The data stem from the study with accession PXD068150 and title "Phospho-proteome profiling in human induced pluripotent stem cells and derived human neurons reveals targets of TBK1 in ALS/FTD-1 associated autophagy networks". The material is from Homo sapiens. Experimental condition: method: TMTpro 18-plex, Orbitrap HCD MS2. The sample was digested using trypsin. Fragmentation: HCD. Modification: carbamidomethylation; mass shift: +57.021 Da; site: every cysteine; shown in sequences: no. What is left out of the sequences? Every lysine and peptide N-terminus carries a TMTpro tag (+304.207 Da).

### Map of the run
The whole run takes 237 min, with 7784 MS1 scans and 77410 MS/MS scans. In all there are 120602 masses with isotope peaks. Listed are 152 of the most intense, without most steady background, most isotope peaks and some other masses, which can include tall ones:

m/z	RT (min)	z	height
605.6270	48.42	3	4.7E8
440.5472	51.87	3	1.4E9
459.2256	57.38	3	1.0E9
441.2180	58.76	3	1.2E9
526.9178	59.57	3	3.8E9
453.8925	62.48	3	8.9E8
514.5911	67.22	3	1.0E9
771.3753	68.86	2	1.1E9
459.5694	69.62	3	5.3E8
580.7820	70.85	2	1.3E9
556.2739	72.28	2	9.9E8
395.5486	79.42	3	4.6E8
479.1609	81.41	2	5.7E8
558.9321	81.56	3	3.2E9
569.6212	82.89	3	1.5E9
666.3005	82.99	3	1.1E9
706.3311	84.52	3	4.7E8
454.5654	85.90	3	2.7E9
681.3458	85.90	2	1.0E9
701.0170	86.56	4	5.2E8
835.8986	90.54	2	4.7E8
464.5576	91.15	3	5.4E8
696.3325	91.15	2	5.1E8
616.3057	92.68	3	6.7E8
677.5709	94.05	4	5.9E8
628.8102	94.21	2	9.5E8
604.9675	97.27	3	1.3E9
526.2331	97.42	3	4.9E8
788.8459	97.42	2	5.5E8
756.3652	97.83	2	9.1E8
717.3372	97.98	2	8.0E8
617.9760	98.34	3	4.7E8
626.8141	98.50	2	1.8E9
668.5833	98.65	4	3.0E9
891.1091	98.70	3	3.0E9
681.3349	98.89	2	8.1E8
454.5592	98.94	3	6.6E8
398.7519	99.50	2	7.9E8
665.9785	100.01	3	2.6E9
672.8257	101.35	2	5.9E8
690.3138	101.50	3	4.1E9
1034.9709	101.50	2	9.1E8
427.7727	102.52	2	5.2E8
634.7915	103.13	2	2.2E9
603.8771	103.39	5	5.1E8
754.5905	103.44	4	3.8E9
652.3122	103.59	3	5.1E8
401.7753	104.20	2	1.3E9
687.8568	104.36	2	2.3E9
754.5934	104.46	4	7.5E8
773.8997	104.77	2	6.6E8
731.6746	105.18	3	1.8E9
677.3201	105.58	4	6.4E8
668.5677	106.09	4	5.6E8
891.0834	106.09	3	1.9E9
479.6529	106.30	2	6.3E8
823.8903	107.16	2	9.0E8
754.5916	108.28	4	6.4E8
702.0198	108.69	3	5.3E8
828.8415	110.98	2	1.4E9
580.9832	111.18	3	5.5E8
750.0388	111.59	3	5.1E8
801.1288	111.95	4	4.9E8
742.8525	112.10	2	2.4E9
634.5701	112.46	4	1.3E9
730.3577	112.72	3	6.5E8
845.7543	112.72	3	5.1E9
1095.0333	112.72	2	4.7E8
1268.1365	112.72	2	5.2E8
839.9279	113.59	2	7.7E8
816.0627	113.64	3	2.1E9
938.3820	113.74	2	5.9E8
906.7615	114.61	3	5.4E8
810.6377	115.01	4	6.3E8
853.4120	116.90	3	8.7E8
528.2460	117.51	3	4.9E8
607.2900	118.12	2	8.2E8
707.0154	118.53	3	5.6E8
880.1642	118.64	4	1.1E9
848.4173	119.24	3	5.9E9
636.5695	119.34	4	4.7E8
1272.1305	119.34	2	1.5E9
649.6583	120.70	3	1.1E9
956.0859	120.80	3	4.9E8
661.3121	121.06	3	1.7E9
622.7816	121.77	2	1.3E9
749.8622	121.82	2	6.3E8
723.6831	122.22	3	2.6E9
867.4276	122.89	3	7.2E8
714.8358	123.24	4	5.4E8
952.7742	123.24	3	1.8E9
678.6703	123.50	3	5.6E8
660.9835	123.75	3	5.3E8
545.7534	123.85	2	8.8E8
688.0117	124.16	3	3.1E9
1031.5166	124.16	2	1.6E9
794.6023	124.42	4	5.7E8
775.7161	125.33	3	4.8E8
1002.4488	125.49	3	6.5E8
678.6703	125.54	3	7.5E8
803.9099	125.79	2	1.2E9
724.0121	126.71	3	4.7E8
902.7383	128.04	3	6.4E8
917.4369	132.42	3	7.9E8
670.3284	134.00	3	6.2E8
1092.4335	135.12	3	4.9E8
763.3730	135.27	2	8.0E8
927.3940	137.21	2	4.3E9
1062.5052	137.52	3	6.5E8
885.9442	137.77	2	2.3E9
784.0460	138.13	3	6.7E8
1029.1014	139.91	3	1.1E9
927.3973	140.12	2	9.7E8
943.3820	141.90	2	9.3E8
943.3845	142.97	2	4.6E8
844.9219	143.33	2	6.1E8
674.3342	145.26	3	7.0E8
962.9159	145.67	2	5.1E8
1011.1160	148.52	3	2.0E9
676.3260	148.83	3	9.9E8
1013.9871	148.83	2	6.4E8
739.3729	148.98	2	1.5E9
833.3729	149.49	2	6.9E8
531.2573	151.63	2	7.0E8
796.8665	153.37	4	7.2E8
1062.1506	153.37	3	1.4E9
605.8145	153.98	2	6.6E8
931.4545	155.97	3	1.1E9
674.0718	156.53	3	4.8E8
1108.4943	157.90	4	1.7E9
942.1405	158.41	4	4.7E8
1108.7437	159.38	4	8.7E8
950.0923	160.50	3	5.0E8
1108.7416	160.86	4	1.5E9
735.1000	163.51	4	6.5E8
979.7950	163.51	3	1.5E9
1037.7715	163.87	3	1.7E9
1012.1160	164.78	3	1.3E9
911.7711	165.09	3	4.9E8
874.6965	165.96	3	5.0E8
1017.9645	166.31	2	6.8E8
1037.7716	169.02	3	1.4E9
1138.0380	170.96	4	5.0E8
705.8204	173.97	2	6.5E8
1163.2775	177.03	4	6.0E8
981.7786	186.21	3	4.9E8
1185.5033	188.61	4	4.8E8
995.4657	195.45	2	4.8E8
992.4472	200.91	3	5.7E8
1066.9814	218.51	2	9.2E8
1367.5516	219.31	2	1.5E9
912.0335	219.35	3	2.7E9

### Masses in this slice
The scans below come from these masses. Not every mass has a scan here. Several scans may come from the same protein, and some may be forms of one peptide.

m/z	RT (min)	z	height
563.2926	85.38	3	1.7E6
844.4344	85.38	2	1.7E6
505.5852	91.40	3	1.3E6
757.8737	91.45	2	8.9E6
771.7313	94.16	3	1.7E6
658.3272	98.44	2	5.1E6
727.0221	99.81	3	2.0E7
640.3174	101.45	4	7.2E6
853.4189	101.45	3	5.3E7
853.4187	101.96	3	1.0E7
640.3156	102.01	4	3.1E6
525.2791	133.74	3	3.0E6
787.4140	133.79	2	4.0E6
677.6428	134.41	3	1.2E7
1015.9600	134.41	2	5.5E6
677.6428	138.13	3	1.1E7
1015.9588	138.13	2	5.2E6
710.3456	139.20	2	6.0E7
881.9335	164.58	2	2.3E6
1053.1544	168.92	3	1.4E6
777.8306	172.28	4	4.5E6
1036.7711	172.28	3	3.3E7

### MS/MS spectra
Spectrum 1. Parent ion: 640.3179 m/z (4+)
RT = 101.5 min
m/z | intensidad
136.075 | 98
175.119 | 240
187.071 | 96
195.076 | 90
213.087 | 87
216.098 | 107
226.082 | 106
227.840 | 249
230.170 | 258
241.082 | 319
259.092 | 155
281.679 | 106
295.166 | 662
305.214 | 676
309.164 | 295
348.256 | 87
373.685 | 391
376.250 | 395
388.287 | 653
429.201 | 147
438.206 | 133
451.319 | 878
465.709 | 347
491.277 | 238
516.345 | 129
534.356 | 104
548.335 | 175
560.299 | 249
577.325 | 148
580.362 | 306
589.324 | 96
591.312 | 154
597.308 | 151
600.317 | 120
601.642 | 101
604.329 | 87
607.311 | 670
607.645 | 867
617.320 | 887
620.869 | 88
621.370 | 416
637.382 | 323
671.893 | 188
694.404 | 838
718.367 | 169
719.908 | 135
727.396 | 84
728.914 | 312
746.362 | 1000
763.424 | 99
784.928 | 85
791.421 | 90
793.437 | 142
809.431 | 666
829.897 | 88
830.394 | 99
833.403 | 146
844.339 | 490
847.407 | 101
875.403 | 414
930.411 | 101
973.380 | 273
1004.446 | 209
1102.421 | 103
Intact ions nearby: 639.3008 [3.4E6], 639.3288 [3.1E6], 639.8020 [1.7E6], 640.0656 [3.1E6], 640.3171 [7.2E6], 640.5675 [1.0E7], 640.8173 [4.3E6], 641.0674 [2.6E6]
Rank 1: ADS[+79.9663]GEEENTKN[+0.9840]GGEK
Certainty: 0.90
Peak annotations: y1 = 451.319, y2 = 580.362, y3 = 637.382, y4 = 694.404, y5 = 809.431, y6^2+ = 621.370, y7^2+ = 671.893, y8^2+ = 728.914, y9^2+ = 793.437, b1 = 376.250, b2 = 491.277, b5 = 844.339, b6 = 973.380, b7 = 1102.421, b10^2+ = 875.403, y2-18^2+ = 281.679, y5-18 = 791.421, y8-18^2+ = 719.908, y9-17^2+ = 784.928, b3-98 = 560.299, b4-98 = 617.320, b5-98 = 746.362, b7-98 = 1004.446, a1 = 348.256, internal-GE = 187.071, internal-NT = 216.098, internal-EE-18 = 241.082, internal-EE = 259.092, internal-TK-18 = 516.345, internal-TK = 534.356, internal-KN[+0.9840] = 548.335, internal-NTKN[+0.9840] = 763.424, whole tag = 305.214

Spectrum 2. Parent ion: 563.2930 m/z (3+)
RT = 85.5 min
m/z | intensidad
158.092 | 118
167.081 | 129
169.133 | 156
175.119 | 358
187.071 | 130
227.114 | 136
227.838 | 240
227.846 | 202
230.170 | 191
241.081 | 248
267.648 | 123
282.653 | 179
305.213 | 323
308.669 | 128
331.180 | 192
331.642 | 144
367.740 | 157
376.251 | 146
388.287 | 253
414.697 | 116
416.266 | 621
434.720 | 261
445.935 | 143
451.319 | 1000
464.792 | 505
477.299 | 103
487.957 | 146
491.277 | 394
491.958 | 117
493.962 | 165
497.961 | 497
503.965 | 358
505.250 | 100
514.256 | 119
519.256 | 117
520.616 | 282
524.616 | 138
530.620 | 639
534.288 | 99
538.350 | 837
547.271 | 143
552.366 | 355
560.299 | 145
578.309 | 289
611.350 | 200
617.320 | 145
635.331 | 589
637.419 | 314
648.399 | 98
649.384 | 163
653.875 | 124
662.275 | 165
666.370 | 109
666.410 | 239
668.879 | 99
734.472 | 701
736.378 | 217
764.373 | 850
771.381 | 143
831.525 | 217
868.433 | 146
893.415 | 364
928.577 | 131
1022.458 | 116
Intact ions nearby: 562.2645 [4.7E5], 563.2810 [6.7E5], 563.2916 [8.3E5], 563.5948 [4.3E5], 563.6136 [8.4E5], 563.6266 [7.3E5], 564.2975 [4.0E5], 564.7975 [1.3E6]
Compared with scan 1, this peptide measures about 870.39 Da lighter. The peaks in common include scan 1's b1, b2 and y1.
Rank 1: ADSGEEENTK
Certainty: 0.99
Peak annotations: y1 = 451.319, y2 = 552.366, y3 = 666.410, b1 = 376.251, b2 = 491.277, b3 = 578.309, b4 = 635.331, b5 = 764.373, b6 = 893.415, b7 = 1022.458, y3-18 = 648.399, y3-17 = 649.384, y7-17^2+ = 547.271, b3-18 = 560.299, b4-18 = 617.320, a5 = 736.378, whole tag = 305.213

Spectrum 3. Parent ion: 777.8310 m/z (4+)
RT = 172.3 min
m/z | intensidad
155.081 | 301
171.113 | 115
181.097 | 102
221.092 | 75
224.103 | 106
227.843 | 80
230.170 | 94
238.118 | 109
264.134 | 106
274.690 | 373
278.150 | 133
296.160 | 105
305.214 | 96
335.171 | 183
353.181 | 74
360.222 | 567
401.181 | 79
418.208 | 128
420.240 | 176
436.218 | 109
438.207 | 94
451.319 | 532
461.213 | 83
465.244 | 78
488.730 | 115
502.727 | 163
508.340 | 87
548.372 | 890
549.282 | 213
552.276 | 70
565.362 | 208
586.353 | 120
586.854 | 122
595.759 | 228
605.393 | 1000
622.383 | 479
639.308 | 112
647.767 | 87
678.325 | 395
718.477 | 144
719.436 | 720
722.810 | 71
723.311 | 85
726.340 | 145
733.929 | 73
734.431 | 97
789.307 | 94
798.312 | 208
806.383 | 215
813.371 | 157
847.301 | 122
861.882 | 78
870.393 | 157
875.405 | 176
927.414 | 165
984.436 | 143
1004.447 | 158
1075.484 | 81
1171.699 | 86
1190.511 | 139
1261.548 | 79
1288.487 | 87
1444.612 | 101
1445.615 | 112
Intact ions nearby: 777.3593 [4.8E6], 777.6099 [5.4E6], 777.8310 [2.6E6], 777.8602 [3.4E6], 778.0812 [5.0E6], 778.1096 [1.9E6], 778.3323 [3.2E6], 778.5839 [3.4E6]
Rank 1: CSSSSGGGS[+79.9663]S[+79.9663]GDEDGLELDGAPGGGK
Certainty: 0.99
Peak annotations: y1 = 451.319, y2 = 508.340, y3 = 565.362, y4 = 622.383, y5 = 719.436, y5^2+ = 360.222, b1 = 465.244, b2 = 552.276, b3 = 639.308, b4 = 726.340, b5 = 813.371, b6 = 870.393, b7 = 927.414, b8 = 984.436, whole tag = 305.214

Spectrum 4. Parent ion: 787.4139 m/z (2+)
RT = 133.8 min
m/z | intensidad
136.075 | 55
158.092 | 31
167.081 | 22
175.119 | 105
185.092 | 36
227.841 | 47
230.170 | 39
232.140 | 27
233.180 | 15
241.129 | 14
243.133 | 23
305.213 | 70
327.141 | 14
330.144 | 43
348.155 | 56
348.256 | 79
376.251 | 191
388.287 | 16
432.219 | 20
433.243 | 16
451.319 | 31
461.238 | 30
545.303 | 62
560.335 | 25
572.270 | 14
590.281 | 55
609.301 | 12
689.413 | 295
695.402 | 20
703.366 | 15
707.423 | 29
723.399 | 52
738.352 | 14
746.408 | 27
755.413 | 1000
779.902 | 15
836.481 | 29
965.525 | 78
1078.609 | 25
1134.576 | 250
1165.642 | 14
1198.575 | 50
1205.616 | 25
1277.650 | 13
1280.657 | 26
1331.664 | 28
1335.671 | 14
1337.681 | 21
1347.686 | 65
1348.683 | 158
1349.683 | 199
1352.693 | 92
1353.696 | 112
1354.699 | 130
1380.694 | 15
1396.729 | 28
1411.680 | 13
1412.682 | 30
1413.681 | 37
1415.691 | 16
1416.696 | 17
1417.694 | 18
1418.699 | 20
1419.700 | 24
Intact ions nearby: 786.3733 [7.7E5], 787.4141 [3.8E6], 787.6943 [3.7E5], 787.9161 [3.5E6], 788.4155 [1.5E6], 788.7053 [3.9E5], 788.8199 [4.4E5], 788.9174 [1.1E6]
Rank 1: APSYLEISSM[+15.9949]R
Certainty: 0.99
Peak annotations: y1 = 175.119, y5 = 609.301, y10 = 1198.575, b1 = 376.251, b3 = 560.335, b4 = 723.399, b5 = 836.481, b6 = 965.525, b7 = 1078.609, b8 = 1165.642, y1-17 = 158.092, y4-64 = 432.219, y5-64 = 545.303, y10-64 = 1134.576, a1 = 348.256, a4 = 695.402, precursor-64^2+ = 755.413, Imm-Y = 136.075, whole tag = 305.213

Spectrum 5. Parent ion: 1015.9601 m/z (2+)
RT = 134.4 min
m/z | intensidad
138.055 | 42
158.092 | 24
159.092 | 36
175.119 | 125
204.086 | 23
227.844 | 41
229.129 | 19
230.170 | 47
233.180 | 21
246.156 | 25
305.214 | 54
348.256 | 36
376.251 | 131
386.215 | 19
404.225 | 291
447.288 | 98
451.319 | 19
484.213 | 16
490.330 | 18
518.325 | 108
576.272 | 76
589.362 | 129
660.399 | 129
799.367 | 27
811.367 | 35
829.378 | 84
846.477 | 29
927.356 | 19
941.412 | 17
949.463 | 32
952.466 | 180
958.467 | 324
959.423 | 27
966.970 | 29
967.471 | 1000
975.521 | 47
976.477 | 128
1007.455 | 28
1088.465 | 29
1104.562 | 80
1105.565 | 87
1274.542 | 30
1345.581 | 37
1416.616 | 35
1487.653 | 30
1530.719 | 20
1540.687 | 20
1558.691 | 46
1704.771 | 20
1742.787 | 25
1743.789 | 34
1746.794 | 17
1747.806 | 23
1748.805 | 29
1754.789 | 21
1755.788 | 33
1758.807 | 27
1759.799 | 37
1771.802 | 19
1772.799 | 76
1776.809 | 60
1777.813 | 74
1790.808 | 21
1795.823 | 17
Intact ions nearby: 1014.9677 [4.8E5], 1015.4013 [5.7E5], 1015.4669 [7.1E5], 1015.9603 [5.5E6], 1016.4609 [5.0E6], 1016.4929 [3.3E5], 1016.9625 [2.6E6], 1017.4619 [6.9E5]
Rank 1: AAAAAWEEPS[+79.9663]SGN[+0.9840]GTAR
Certainty: 0.90
Peak annotations: y1 = 175.119, y2 = 246.156, y4 = 404.225, y6 = 576.272, y9 = 927.356, b1 = 376.251, b2 = 447.288, b3 = 518.325, b4 = 589.362, b5 = 660.399, b6 = 846.477, b7 = 975.521, b8 = 1104.562, y1-17 = 158.092, y2-17 = 229.129, y4-18 = 386.215, y9-98 = 829.378, a1 = 348.256, a3 = 490.330, precursor-98^2+ = 966.970, Imm-W = 159.092, whole tag = 305.214, b8 isotope = 1105.565

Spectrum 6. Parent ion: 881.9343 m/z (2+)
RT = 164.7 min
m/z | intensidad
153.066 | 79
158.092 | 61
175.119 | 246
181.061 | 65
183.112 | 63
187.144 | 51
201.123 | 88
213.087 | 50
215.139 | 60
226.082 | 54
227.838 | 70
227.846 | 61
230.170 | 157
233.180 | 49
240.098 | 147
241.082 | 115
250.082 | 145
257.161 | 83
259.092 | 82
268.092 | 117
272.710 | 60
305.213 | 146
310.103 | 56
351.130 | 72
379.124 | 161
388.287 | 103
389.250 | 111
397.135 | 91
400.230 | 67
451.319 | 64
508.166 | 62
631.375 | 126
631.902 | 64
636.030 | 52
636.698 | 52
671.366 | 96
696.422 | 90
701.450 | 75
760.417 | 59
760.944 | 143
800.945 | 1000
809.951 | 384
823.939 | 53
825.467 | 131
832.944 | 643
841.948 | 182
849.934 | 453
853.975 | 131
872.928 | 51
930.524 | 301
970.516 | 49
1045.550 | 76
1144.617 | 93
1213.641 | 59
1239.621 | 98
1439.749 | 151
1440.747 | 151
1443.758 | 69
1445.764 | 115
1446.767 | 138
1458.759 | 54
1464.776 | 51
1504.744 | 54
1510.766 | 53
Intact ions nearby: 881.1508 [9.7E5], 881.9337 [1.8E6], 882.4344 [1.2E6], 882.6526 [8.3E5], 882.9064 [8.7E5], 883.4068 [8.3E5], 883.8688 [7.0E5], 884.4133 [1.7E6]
Rank 1: M[+15.9949]S[+79.9663]VDAVEIETLR
Certainty: 0.99
Peak annotations: y1 = 175.119, y3 = 389.250, y5 = 631.375, y6 = 760.417, y8 = 930.524, y9 = 1045.550, y10 = 1144.617, y1-17 = 158.092, y11-98 = 1213.641, precursor-98^2+ = 832.944, precursor-64^2+ = 849.934, precursor-18^2+ = 872.928, whole tag = 305.213

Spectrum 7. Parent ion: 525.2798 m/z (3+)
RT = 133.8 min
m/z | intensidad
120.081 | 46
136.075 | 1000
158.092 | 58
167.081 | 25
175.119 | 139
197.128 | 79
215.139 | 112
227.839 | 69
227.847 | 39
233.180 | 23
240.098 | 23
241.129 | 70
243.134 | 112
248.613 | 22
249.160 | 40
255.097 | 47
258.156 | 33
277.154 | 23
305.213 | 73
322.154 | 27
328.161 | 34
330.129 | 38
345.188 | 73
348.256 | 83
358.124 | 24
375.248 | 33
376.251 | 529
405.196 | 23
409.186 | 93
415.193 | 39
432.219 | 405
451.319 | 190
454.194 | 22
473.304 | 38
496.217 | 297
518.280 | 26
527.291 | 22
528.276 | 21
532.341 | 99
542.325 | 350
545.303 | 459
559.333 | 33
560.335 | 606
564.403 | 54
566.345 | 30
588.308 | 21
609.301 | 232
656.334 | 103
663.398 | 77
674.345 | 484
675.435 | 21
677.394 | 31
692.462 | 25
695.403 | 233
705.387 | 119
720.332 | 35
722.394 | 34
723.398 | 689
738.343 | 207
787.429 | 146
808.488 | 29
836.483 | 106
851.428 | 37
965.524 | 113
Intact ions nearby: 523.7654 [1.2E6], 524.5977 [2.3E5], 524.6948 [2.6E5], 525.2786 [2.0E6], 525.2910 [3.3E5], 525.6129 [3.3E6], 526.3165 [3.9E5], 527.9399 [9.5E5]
The same neutral mass as scan 4, in a different charge state and at about the same time. The peaks in common include that scan's b1, b3, b4, b5, b6, y1 and y5.
Rank 1: APSYLEISSM[+15.9949]R
Certainty: 0.99
Peak annotations: y1 = 175.119, y2 = 322.154, y3 = 409.186, y4 = 496.217, y4^2+ = 248.613, y5 = 609.301, y6 = 738.343, y7 = 851.428, b1 = 376.251, b2 = 473.304, b3 = 560.335, b4 = 723.398, b5 = 836.483, b6 = 965.524, y1-17 = 158.092, y2-64 = 258.156, y3-64 = 345.188, y4-64 = 432.219, y4-17^2+ = 240.098, y5-64 = 545.303, y6-64 = 674.345, y6-18 = 720.332, y7-64 = 787.429, b3-18 = 542.325, b4-18 = 705.387, a1 = 348.256, a3 = 532.341, a4 = 695.403, a5 = 808.488, internal-LE-28 = 215.139, internal-LE = 243.134, internal-YL-28 = 249.160, internal-YL = 277.154, Imm-Y = 136.075, whole tag = 305.213

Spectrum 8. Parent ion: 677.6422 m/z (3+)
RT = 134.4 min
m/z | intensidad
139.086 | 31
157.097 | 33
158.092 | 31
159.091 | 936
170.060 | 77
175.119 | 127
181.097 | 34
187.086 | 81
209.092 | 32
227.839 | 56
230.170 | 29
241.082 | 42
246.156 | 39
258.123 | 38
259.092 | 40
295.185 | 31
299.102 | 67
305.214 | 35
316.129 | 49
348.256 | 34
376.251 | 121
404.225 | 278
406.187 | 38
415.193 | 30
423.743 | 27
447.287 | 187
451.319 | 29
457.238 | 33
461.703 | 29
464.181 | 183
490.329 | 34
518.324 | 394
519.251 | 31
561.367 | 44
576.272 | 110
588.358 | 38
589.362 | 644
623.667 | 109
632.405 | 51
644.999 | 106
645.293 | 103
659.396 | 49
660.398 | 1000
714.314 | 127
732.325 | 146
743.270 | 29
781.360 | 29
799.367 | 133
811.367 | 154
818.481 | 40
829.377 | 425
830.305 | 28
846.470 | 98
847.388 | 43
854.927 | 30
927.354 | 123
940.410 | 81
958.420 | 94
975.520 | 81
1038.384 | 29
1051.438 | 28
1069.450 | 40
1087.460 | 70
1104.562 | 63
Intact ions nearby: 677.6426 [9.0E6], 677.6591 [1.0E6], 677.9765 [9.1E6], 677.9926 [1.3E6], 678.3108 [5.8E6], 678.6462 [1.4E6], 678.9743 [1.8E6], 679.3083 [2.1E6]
Same neutral mass as scan 5, at another charge and at about the same time. Recurring here: that scan's b6, b7, b8, y1, y2, y4, y6 and y9.
Rank 1: AAAAAWEEPS[+79.9663]SGN[+0.9840]GTAR
Certainty: 0.90
Peak annotations: y1 = 175.119, y2 = 246.156, y4 = 404.225, y5 = 519.251, y6 = 576.272, y8 = 830.305, y9 = 927.354, y9^2+ = 464.181, b1 = 376.251, b2 = 447.287, b3 = 518.324, b4 = 589.362, b5 = 660.398, b6 = 846.470, b7 = 975.520, b8 = 1104.562, y1-17 = 158.092, y7-18 = 645.293, y8-98 = 732.325, y9-98 = 829.377, y9-98^2+ = 415.193, y10-98 = 958.420, y10-18 = 1038.384, y11-98 = 1087.460, a1 = 348.256, a3 = 490.329, a4 = 561.367, a5 = 632.405, a6 = 818.481, internal-EE-18 = 241.082, internal-AW = 258.123, internal-EE = 259.092, internal-WE = 316.129, Imm-W = 159.091, whole tag = 305.214

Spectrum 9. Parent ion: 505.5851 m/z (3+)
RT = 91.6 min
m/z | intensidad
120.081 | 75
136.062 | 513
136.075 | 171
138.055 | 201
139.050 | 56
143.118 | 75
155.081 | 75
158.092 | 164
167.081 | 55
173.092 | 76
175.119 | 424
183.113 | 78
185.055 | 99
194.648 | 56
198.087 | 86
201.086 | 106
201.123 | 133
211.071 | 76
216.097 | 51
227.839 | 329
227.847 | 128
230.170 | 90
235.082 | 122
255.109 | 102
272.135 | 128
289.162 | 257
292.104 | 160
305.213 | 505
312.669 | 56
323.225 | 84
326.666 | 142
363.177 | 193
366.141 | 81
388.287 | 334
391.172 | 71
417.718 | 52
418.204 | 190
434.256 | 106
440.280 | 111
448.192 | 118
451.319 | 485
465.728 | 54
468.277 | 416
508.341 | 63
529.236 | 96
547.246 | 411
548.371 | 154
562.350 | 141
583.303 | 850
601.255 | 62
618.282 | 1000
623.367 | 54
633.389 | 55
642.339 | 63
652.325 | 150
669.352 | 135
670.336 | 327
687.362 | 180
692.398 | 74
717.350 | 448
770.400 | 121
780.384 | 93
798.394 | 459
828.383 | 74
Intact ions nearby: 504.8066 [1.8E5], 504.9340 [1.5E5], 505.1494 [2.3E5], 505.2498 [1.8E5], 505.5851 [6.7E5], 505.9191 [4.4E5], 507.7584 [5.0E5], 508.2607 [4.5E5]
Rank 1: YDSQVAEENR
Certainty: 0.99
Peak annotations: y1 = 175.119, y2 = 289.162, y3 = 418.204, y4 = 547.246, y5 = 618.282, y6 = 717.350, b1 = 468.277, b2 = 583.303, b3 = 670.336, b4 = 798.394, y1-17 = 158.092, y2-17 = 272.135, y4-18 = 529.236, y5-17 = 601.255, y7-17 = 828.383, b3-18 = 652.325, b4-18 = 780.384, a1 = 440.280, a3 = 642.339, a4 = 770.400, internal-AE-28 = 173.092, internal-SQ-18 = 198.087, internal-AE = 201.086, internal-SQ = 216.097, Imm-Y = 136.075, whole tag = 305.213

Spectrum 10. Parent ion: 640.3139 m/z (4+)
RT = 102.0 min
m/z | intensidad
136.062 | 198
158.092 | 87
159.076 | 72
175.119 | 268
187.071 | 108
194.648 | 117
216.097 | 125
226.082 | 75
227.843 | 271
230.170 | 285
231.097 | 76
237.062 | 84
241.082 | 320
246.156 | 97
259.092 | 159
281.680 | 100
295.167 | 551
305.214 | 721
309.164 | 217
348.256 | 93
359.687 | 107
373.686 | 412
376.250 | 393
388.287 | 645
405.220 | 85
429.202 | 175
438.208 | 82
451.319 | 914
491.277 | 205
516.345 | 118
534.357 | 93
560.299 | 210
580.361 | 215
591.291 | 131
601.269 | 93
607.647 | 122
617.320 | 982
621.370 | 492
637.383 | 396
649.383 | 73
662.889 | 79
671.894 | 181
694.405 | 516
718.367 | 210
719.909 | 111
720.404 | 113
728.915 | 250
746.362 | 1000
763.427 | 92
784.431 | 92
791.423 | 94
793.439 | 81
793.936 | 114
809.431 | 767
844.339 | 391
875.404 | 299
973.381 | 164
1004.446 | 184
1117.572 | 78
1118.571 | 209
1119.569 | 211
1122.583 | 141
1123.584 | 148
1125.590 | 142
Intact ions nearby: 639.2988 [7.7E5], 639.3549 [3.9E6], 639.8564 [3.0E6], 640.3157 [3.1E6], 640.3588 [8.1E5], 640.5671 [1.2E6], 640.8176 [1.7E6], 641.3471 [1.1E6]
Same precursor as scan 1. Shared peaks include that scan's y2, y3, y4, y5, y6^2+, y7^2+, y8^2+ and y9^2+.
Rank 1: ADS[+79.9663]GEEENTKN[+0.9840]GGEK
Certainty: 0.90
Peak annotations: y1 = 451.319, y2 = 580.361, y3 = 637.383, y4 = 694.405, y5 = 809.431, y5^2+ = 405.220, y6^2+ = 621.370, y7^2+ = 671.894, y8^2+ = 728.915, y9^2+ = 793.439, b1 = 376.250, b2 = 491.277, b5 = 844.339, b6 = 973.381, b10^2+ = 875.404, y2-18^2+ = 281.680, y5-18 = 791.423, y7-18^2+ = 662.889, y8-18^2+ = 719.909, y8-17^2+ = 720.404, y9-18^2+ = 784.431, b3-98 = 560.299, b4-98 = 617.320, b5-98 = 746.362, b7-98 = 1004.446, a1 = 348.256, internal-GE-28 = 159.076, internal-GE = 187.071, internal-NT = 216.097, internal-EE-28 = 231.097, internal-EE-18 = 241.082, internal-EE = 259.092, internal-TK-18 = 516.345, internal-TK = 534.357, internal-TKN[+0.9840] = 649.383, internal-NTKN[+0.9840] = 763.427, whole tag = 305.214, y9^2+ isotope = 793.936

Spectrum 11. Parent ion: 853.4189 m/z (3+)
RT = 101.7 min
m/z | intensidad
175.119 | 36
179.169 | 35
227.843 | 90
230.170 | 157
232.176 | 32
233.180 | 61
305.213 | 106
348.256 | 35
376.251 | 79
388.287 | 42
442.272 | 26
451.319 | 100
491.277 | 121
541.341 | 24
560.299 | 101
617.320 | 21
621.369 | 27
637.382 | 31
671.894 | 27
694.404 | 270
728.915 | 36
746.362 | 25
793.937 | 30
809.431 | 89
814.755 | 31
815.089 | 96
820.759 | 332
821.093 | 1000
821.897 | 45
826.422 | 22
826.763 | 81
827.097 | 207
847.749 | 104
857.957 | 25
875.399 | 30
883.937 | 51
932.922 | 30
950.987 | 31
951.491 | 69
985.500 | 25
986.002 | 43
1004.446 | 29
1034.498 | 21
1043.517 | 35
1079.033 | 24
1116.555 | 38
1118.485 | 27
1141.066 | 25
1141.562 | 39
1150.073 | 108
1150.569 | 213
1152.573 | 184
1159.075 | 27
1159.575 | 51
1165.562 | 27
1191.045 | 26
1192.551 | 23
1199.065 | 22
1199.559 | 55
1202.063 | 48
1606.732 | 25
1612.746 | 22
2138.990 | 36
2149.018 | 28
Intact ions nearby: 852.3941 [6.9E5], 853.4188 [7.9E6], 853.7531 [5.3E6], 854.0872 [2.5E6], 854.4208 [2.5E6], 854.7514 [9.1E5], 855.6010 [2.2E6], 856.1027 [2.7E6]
The same neutral mass as scan 1, at another charge and at about the same time. A modification may sit on another residue here, which would move the fragments between the two sites. The peaks in common include scan 1's b1, b2, y1, y3, y4, y5 and y6^2+.
Rank 1: ADSGEEENT[+79.9663]KN[+0.9840]GGEK
Certainty: 0.80
Alternative assignments: something unlisted [0.20]
Peak annotations: y1 = 451.319, y3 = 637.382, y4 = 694.404, y5 = 809.431, y6^2+ = 621.369, b1 = 376.251, b2 = 491.277, b11^2+ = 932.922, y13-98^2+ = 985.500, b3-18 = 560.299, b4-18 = 617.320, b5-18 = 746.362, b7-18 = 1004.446, b8-18 = 1118.485, b10-98^2+ = 826.422, b11-98^2+ = 883.937, a1 = 348.256, precursor-98^3+ = 820.759, precursor-17^3+ = 847.749, whole tag = 305.213, y13-98^2+ isotope = 986.002

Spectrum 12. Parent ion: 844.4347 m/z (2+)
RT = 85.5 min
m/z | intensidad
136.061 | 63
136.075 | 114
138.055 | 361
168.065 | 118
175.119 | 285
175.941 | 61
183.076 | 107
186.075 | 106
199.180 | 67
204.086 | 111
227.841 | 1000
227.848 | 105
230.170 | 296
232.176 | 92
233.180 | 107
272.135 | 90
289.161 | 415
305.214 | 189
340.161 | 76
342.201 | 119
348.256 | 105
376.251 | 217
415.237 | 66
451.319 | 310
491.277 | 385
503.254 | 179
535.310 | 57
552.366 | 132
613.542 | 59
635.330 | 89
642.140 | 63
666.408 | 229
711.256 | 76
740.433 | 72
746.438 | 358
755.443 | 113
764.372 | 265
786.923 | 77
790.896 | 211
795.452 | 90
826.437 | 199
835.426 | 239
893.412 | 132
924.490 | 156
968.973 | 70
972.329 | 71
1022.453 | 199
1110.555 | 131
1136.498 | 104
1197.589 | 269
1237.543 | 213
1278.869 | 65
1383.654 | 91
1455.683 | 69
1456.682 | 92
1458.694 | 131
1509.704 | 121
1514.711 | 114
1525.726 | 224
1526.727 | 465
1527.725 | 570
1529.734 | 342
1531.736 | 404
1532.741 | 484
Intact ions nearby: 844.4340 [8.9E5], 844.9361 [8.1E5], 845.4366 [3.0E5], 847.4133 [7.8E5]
Same neutral mass as scan 2, at another charge and at about the same time. Recurring here: scan 2's b2, b4, b5, b6, b7, y1, y2 and y3.
Rank 1: ADSGEEENTK
Certainty: 0.99
Peak annotations: y1 = 451.319, y2 = 552.366, y3 = 666.408, y4 = 795.452, y5 = 924.490, y7 = 1110.555, y8 = 1197.589, b1 = 376.251, b2 = 491.277, b4 = 635.330, b5 = 764.372, b6 = 893.412, b7 = 1022.453, b8 = 1136.498, b9 = 1237.543, a1 = 348.256, precursor-18^2+ = 835.426, whole tag = 305.214

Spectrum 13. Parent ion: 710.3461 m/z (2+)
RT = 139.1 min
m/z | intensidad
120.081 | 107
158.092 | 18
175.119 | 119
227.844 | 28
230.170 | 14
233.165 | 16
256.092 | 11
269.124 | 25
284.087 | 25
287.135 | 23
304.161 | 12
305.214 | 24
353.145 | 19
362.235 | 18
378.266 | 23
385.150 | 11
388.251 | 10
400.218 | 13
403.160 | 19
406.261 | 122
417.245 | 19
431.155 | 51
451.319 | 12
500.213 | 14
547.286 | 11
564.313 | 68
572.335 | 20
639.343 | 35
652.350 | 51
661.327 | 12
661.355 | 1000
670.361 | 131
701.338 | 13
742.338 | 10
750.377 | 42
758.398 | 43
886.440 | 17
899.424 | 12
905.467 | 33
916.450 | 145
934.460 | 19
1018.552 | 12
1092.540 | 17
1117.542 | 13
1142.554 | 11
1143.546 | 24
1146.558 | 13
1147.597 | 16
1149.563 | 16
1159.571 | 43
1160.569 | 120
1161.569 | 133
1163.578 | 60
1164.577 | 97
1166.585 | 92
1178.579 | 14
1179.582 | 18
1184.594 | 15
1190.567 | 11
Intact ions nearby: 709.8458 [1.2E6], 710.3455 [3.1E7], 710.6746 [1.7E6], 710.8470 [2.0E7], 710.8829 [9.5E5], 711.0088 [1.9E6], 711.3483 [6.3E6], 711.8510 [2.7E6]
Rank 1: TPS[+79.9663]GEFLER
Certainty: 0.90
Alternative assignments: T[+79.9663]PSGEFLER [0.10]
Peak annotations for the first candidate: y1 = 175.119, y2 = 304.161, y3 = 417.245, y4 = 564.313, y6 = 750.377, b1 = 406.261, y1-17 = 158.092, y2-17 = 287.135, y3-17 = 400.218, y4-17 = 547.286, y8-98 = 916.450, b3-98 = 572.335, b5-98 = 758.398, b6-98 = 905.467, b7-98 = 1018.552, b8-98 = 1147.597, a1 = 378.266, precursor-98^2+ = 661.355, precursor-18^2+ = 701.338, Imm-F = 120.081, whole tag = 305.214

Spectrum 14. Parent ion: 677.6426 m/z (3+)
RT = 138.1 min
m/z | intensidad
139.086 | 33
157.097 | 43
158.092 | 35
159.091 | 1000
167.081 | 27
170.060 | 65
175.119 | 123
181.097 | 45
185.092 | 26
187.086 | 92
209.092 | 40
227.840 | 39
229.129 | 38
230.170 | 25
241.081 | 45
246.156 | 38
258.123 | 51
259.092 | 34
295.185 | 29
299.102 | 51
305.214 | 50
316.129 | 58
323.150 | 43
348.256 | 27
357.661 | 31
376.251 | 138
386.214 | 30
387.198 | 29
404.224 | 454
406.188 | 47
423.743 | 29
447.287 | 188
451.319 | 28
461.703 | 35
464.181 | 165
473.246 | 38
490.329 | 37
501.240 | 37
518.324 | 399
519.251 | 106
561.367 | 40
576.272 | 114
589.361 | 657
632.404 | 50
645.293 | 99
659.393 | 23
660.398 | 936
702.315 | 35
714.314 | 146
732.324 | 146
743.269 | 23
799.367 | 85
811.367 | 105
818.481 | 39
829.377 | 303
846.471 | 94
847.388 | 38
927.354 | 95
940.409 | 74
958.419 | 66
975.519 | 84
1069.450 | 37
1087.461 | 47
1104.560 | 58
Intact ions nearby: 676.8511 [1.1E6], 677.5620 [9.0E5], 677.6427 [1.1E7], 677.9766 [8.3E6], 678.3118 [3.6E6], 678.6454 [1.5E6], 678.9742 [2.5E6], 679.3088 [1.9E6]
The same neutral mass as scan 5, in a different charge state, but 4 min later. The peaks in common include that scan's b6, b7, b8, y1, y2, y4, y6 and y9.
Rank 1: AAAAAWEEPS[+79.9663]SGN[+0.9840]GTAR
Certainty: 0.90
Peak annotations: y1 = 175.119, y2 = 246.156, y4 = 404.224, y5 = 519.251, y6 = 576.272, y9 = 927.354, y9^2+ = 464.181, b1 = 376.251, b2 = 447.287, b3 = 518.324, b4 = 589.361, b5 = 660.398, b6 = 846.471, b7 = 975.519, b8 = 1104.560, y1-17 = 158.092, y2-17 = 229.129, y4-18 = 386.214, y4-17 = 387.198, y5-18 = 501.240, y7-18 = 645.293, y7-18^2+ = 323.150, y8-98 = 732.324, y9-98 = 829.377, y10-98 = 958.419, y11-98 = 1087.461, a1 = 348.256, a3 = 490.329, a4 = 561.367, a5 = 632.404, a6 = 818.481, internal-EE-18 = 241.081, internal-AW = 258.123, internal-EE = 259.092, internal-WE = 316.129, Imm-W = 159.091, whole tag = 305.214

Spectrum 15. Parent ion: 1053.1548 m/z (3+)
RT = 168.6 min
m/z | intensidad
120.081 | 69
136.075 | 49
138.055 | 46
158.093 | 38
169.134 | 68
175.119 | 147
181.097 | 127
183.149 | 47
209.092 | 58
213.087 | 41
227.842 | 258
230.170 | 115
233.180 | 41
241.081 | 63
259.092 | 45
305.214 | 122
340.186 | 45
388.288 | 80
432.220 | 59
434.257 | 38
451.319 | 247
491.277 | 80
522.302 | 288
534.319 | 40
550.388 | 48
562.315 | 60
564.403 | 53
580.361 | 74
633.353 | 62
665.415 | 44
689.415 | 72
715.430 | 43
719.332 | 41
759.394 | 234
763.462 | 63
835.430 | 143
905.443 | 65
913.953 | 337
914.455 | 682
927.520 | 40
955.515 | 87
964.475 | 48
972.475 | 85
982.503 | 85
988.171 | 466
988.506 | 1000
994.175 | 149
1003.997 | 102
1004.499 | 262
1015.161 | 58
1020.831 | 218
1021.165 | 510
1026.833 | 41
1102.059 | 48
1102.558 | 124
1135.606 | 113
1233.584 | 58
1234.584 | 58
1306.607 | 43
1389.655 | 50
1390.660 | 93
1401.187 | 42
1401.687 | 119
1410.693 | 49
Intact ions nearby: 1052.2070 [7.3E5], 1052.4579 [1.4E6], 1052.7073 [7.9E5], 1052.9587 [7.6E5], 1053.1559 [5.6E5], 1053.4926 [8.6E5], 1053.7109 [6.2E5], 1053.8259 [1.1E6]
Rank 1: GEAAGS[+79.9663]PVPT[+79.9663]PPRSPAQEEPTDFLSR
Certainty: 0.90
Peak annotations: y1 = 175.119, y4 = 522.302, y7 = 835.430, y8 = 964.475, y12 = 1389.655, y16^2+ = 913.953, b2 = 491.277, b3 = 562.315, b4 = 633.353, y1-17 = 158.093, y16-17^2+ = 905.443, y18-98^2+ = 1003.997, y20-98^2+ = 1102.059, b6-98 = 759.394, b8-98 = 955.515, b10-98 = 1233.584, a3 = 534.319, Imm-F = 120.081, whole tag = 305.214, y16^2+ isotope = 914.455, y20-98^2+ isotope = 1102.558, b10-98 isotope = 1234.584

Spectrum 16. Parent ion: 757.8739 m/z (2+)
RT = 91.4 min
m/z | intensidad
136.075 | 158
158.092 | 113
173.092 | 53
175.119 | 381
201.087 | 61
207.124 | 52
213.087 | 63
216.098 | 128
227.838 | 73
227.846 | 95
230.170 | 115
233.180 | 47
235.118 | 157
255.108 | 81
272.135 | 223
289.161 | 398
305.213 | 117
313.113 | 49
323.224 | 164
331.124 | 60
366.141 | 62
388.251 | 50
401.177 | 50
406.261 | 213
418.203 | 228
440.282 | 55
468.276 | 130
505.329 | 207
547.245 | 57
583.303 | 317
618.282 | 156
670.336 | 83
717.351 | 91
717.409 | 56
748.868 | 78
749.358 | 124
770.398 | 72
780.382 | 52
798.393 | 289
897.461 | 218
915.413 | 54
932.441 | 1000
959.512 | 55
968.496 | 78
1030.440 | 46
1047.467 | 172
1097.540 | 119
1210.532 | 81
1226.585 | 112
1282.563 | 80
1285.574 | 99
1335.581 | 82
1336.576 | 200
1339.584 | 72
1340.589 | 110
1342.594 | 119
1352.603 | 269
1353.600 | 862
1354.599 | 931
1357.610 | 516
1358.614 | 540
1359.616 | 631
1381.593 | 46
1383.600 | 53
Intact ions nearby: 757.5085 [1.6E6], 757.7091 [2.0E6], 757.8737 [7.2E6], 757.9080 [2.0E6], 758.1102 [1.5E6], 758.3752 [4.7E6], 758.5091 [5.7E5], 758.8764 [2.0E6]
The same neutral mass as scan 9, in a different charge state and at about the same time. Recurring here: scan 9's b3, b4, y1, y2, y3, y4, y5 and y6.
Rank 1: YDSQVAEENR
Certainty: 0.99
Peak annotations: y1 = 175.119, y2 = 289.161, y3 = 418.203, y4 = 547.245, y5 = 618.282, y6 = 717.351, y8 = 932.441, y9 = 1047.467, b1 = 468.276, b2 = 583.303, b3 = 670.336, b4 = 798.393, b5 = 897.461, b6 = 968.496, b7 = 1097.540, b8 = 1226.585, y1-17 = 158.092, y2-17 = 272.135, y3-17 = 401.177, y8-17 = 915.413, y9-17 = 1030.440, b4-18 = 780.382, a1 = 440.282, a4 = 770.398, precursor-18^2+ = 748.868, precursor-17^2+ = 749.358, internal-AE-28 = 173.092, internal-AE = 201.087, internal-SQ = 216.098, internal-DSQ-18 = 313.113, internal-DSQ = 331.124, Imm-Y = 136.075, whole tag = 305.213

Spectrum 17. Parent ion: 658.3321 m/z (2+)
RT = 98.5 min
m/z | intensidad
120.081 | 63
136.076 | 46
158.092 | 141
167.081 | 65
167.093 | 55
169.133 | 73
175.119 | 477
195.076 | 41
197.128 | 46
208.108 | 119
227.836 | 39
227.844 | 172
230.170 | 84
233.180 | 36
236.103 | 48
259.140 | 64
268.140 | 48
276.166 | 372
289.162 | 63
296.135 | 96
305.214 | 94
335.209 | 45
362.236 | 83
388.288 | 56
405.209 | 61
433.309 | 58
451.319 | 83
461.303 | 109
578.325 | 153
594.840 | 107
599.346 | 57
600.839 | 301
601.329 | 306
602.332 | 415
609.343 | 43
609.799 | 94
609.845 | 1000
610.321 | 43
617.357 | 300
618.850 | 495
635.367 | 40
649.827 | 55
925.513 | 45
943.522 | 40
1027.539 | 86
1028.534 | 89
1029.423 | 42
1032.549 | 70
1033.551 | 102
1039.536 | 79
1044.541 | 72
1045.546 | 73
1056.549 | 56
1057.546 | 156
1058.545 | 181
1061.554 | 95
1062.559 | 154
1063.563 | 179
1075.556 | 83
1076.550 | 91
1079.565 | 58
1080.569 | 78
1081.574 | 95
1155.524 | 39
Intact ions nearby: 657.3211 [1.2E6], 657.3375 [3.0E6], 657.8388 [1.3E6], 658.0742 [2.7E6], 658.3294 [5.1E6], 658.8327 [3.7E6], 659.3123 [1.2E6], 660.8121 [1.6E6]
Rank 1: GVSS[+79.9663]PVETR
Certainty: 0.85
Alternative assignments: GVS[+79.9663]SPVETR [0.15]
Peak annotations for the first candidate: y1 = 175.119, y2 = 276.166, y3 = 405.209, y5 = 601.329, b1 = 362.236, b2 = 461.303, y1-17 = 158.092, y2-17 = 259.140, b4-98 = 617.357, a2 = 433.309, precursor-98^2+ = 609.343, whole tag = 305.214

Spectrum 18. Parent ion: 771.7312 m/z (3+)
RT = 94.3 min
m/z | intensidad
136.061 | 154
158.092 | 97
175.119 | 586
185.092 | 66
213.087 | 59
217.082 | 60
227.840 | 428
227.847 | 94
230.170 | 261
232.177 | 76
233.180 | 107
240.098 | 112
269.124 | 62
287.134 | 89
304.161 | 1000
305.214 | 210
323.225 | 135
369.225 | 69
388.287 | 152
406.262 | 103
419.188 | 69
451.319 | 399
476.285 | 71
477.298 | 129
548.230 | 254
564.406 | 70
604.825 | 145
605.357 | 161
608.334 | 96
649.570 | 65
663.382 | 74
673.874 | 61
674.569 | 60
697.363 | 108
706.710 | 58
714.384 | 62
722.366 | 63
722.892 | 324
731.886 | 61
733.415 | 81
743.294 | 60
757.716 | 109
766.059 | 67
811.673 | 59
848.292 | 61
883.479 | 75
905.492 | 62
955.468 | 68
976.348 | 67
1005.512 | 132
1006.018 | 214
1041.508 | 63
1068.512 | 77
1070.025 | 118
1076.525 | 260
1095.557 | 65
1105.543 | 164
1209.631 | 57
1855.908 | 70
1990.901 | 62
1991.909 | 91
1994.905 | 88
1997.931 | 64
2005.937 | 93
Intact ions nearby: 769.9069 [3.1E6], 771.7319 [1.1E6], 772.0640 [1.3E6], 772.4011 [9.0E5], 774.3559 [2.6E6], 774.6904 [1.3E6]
Rank 1: TAQQQEDIKDEDER
Certainty: 0.99
Peak annotations: y1 = 175.119, y2 = 304.161, y3 = 419.188, y4 = 548.230, y6 = 1095.557, y7^2+ = 604.825, b1 = 406.262, b2 = 477.298, b3 = 605.357, b4 = 733.415, b7 = 1105.543, b10^2+ = 883.479, b12^2+ = 1005.512, y1-17 = 158.092, y2-17 = 287.134, precursor-17^3+ = 766.059, whole tag = 305.214, b12^2+ isotope = 1006.018

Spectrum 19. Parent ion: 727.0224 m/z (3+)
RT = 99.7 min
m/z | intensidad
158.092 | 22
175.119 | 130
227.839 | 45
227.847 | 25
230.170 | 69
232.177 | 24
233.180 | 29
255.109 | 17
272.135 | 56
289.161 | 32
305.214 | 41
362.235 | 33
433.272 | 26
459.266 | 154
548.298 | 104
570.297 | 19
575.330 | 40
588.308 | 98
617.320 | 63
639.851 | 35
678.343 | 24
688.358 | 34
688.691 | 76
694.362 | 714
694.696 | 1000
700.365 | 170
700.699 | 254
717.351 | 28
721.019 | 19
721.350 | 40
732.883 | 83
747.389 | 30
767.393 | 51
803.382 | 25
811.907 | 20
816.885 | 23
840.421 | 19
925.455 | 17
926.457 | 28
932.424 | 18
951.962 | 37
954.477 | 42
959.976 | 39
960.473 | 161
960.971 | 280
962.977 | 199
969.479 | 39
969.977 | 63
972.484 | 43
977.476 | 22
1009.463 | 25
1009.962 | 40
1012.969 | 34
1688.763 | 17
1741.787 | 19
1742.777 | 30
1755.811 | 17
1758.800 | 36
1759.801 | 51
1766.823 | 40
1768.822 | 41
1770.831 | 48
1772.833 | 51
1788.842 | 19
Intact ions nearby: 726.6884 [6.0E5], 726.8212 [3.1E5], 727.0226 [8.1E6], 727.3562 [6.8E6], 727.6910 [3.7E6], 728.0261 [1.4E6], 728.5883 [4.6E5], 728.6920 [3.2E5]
Rank 1: GADS[+79.9663]GEEKEEGINR
Certainty: 0.99
Peak annotations: y1 = 175.119, y2 = 289.161, y4 = 459.266, y5 = 588.308, y6 = 717.351, y7^2+ = 575.330, y8^2+ = 639.851, y10^2+ = 732.883, b1 = 362.235, b2 = 433.272, b3 = 548.298, y1-17 = 158.092, y2-17 = 272.135, y5-18 = 570.297, y11-98^2+ = 767.393, b4-98 = 617.320, b6-98 = 803.382, b7-98 = 932.424, b9-98^2+ = 747.389, b10-98^2+ = 811.907, b11-18 = 1759.801, b11-98^2+ = 840.421, precursor-98^3+ = 694.362, precursor-18^3+ = 721.019, precursor-17^3+ = 721.350, whole tag = 305.214, precursor-98^3+ isotope = 694.696

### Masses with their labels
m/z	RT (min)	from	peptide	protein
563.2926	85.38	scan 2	ADSGEEENTK	PBDC1
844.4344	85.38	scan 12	ADSGEEENTK	PBDC1
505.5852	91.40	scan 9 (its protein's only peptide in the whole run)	YDSQVAEENR	RNGTT (rests on one peptide)
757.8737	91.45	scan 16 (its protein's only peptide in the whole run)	YDSQVAEENR	RNGTT (rests on one peptide)
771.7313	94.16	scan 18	TAQQQEDIKDEDER	FAF1
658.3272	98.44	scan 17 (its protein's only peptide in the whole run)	GVSS[+79.9663]PVETR (site uncertain)	BICD1 (rests on one peptide)
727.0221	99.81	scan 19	GADS[+79.9663]GEEKEEGINR	PBDC1
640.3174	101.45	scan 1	ADS[+79.9663]GEEENTKN[+0.9840]GGEK	PBDC1
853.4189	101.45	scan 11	ADSGEEENT[+79.9663]KN[+0.9840]GGEK (uncertain)	PBDC1, if the peptide is right
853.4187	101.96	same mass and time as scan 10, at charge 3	ADS[+79.9663]GEEENTKN[+0.9840]GGEK	PBDC1
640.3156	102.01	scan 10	ADS[+79.9663]GEEENTKN[+0.9840]GGEK	PBDC1
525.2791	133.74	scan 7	APSYLEISSM[+15.9949]R	GTF2I
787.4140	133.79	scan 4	APSYLEISSM[+15.9949]R	GTF2I
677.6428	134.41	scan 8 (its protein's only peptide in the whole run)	AAAAAWEEPS[+79.9663]SGN[+0.9840]GTAR	RCC2 (rests on one peptide)
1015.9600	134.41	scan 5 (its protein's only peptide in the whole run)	AAAAAWEEPS[+79.9663]SGN[+0.9840]GTAR	RCC2 (rests on one peptide)
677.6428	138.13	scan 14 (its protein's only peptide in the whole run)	AAAAAWEEPS[+79.9663]SGN[+0.9840]GTAR	RCC2 (rests on one peptide)
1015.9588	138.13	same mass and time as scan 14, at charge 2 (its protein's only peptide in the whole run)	AAAAAWEEPS[+79.9663]SGN[+0.9840]GTAR	RCC2 (rests on one peptide)
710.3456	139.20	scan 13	TPS[+79.9663]GEFLER (site uncertain)	FAF1
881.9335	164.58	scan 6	M[+15.9949]S[+79.9663]VDAVEIETLR	GTF2I
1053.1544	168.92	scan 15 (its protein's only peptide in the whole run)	GEAAGS[+79.9663]PVPT[+79.9663]PPRSPAQEEPTDFLSR	BCL2L12 (rests on one peptide)
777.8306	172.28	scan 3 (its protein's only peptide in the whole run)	CSSSSGGGS[+79.9663]S[+79.9663]GDEDGLELDGAPGGGK	RCC2 (rests on one peptide)
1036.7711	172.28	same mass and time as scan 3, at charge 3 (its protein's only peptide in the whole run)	CSSSSGGGS[+79.9663]S[+79.9663]GDEDGLELDGAPGGGK	RCC2 (rests on one peptide)

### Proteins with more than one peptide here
- Scans 1, 2, 10, 12 and 19: 3 peptides of Protein PBDC1 (PBDC1, Q9BVG4). These scans cover residues 179-207 of its 233 residues. Scan 11 may belong here too.
- Scans 3, 5, 8 and 14: 2 peptides of Protein RCC2 (RCC2, Q9P258). These scans cover residues 6-22 and 42-67 of its 522 residues.
- Scans 4, 6 and 7: 2 peptides of General transcription factor II-I (GTF2I, P78347). These scans cover residues 102-113 and 917-927 of its 998 residues.
- Scans 13 and 18: 2 peptides of FAS-associated factor 1 (FAF1, Q9UNN5). These scans cover residues 488-501 and 580-588 of its 650 residues.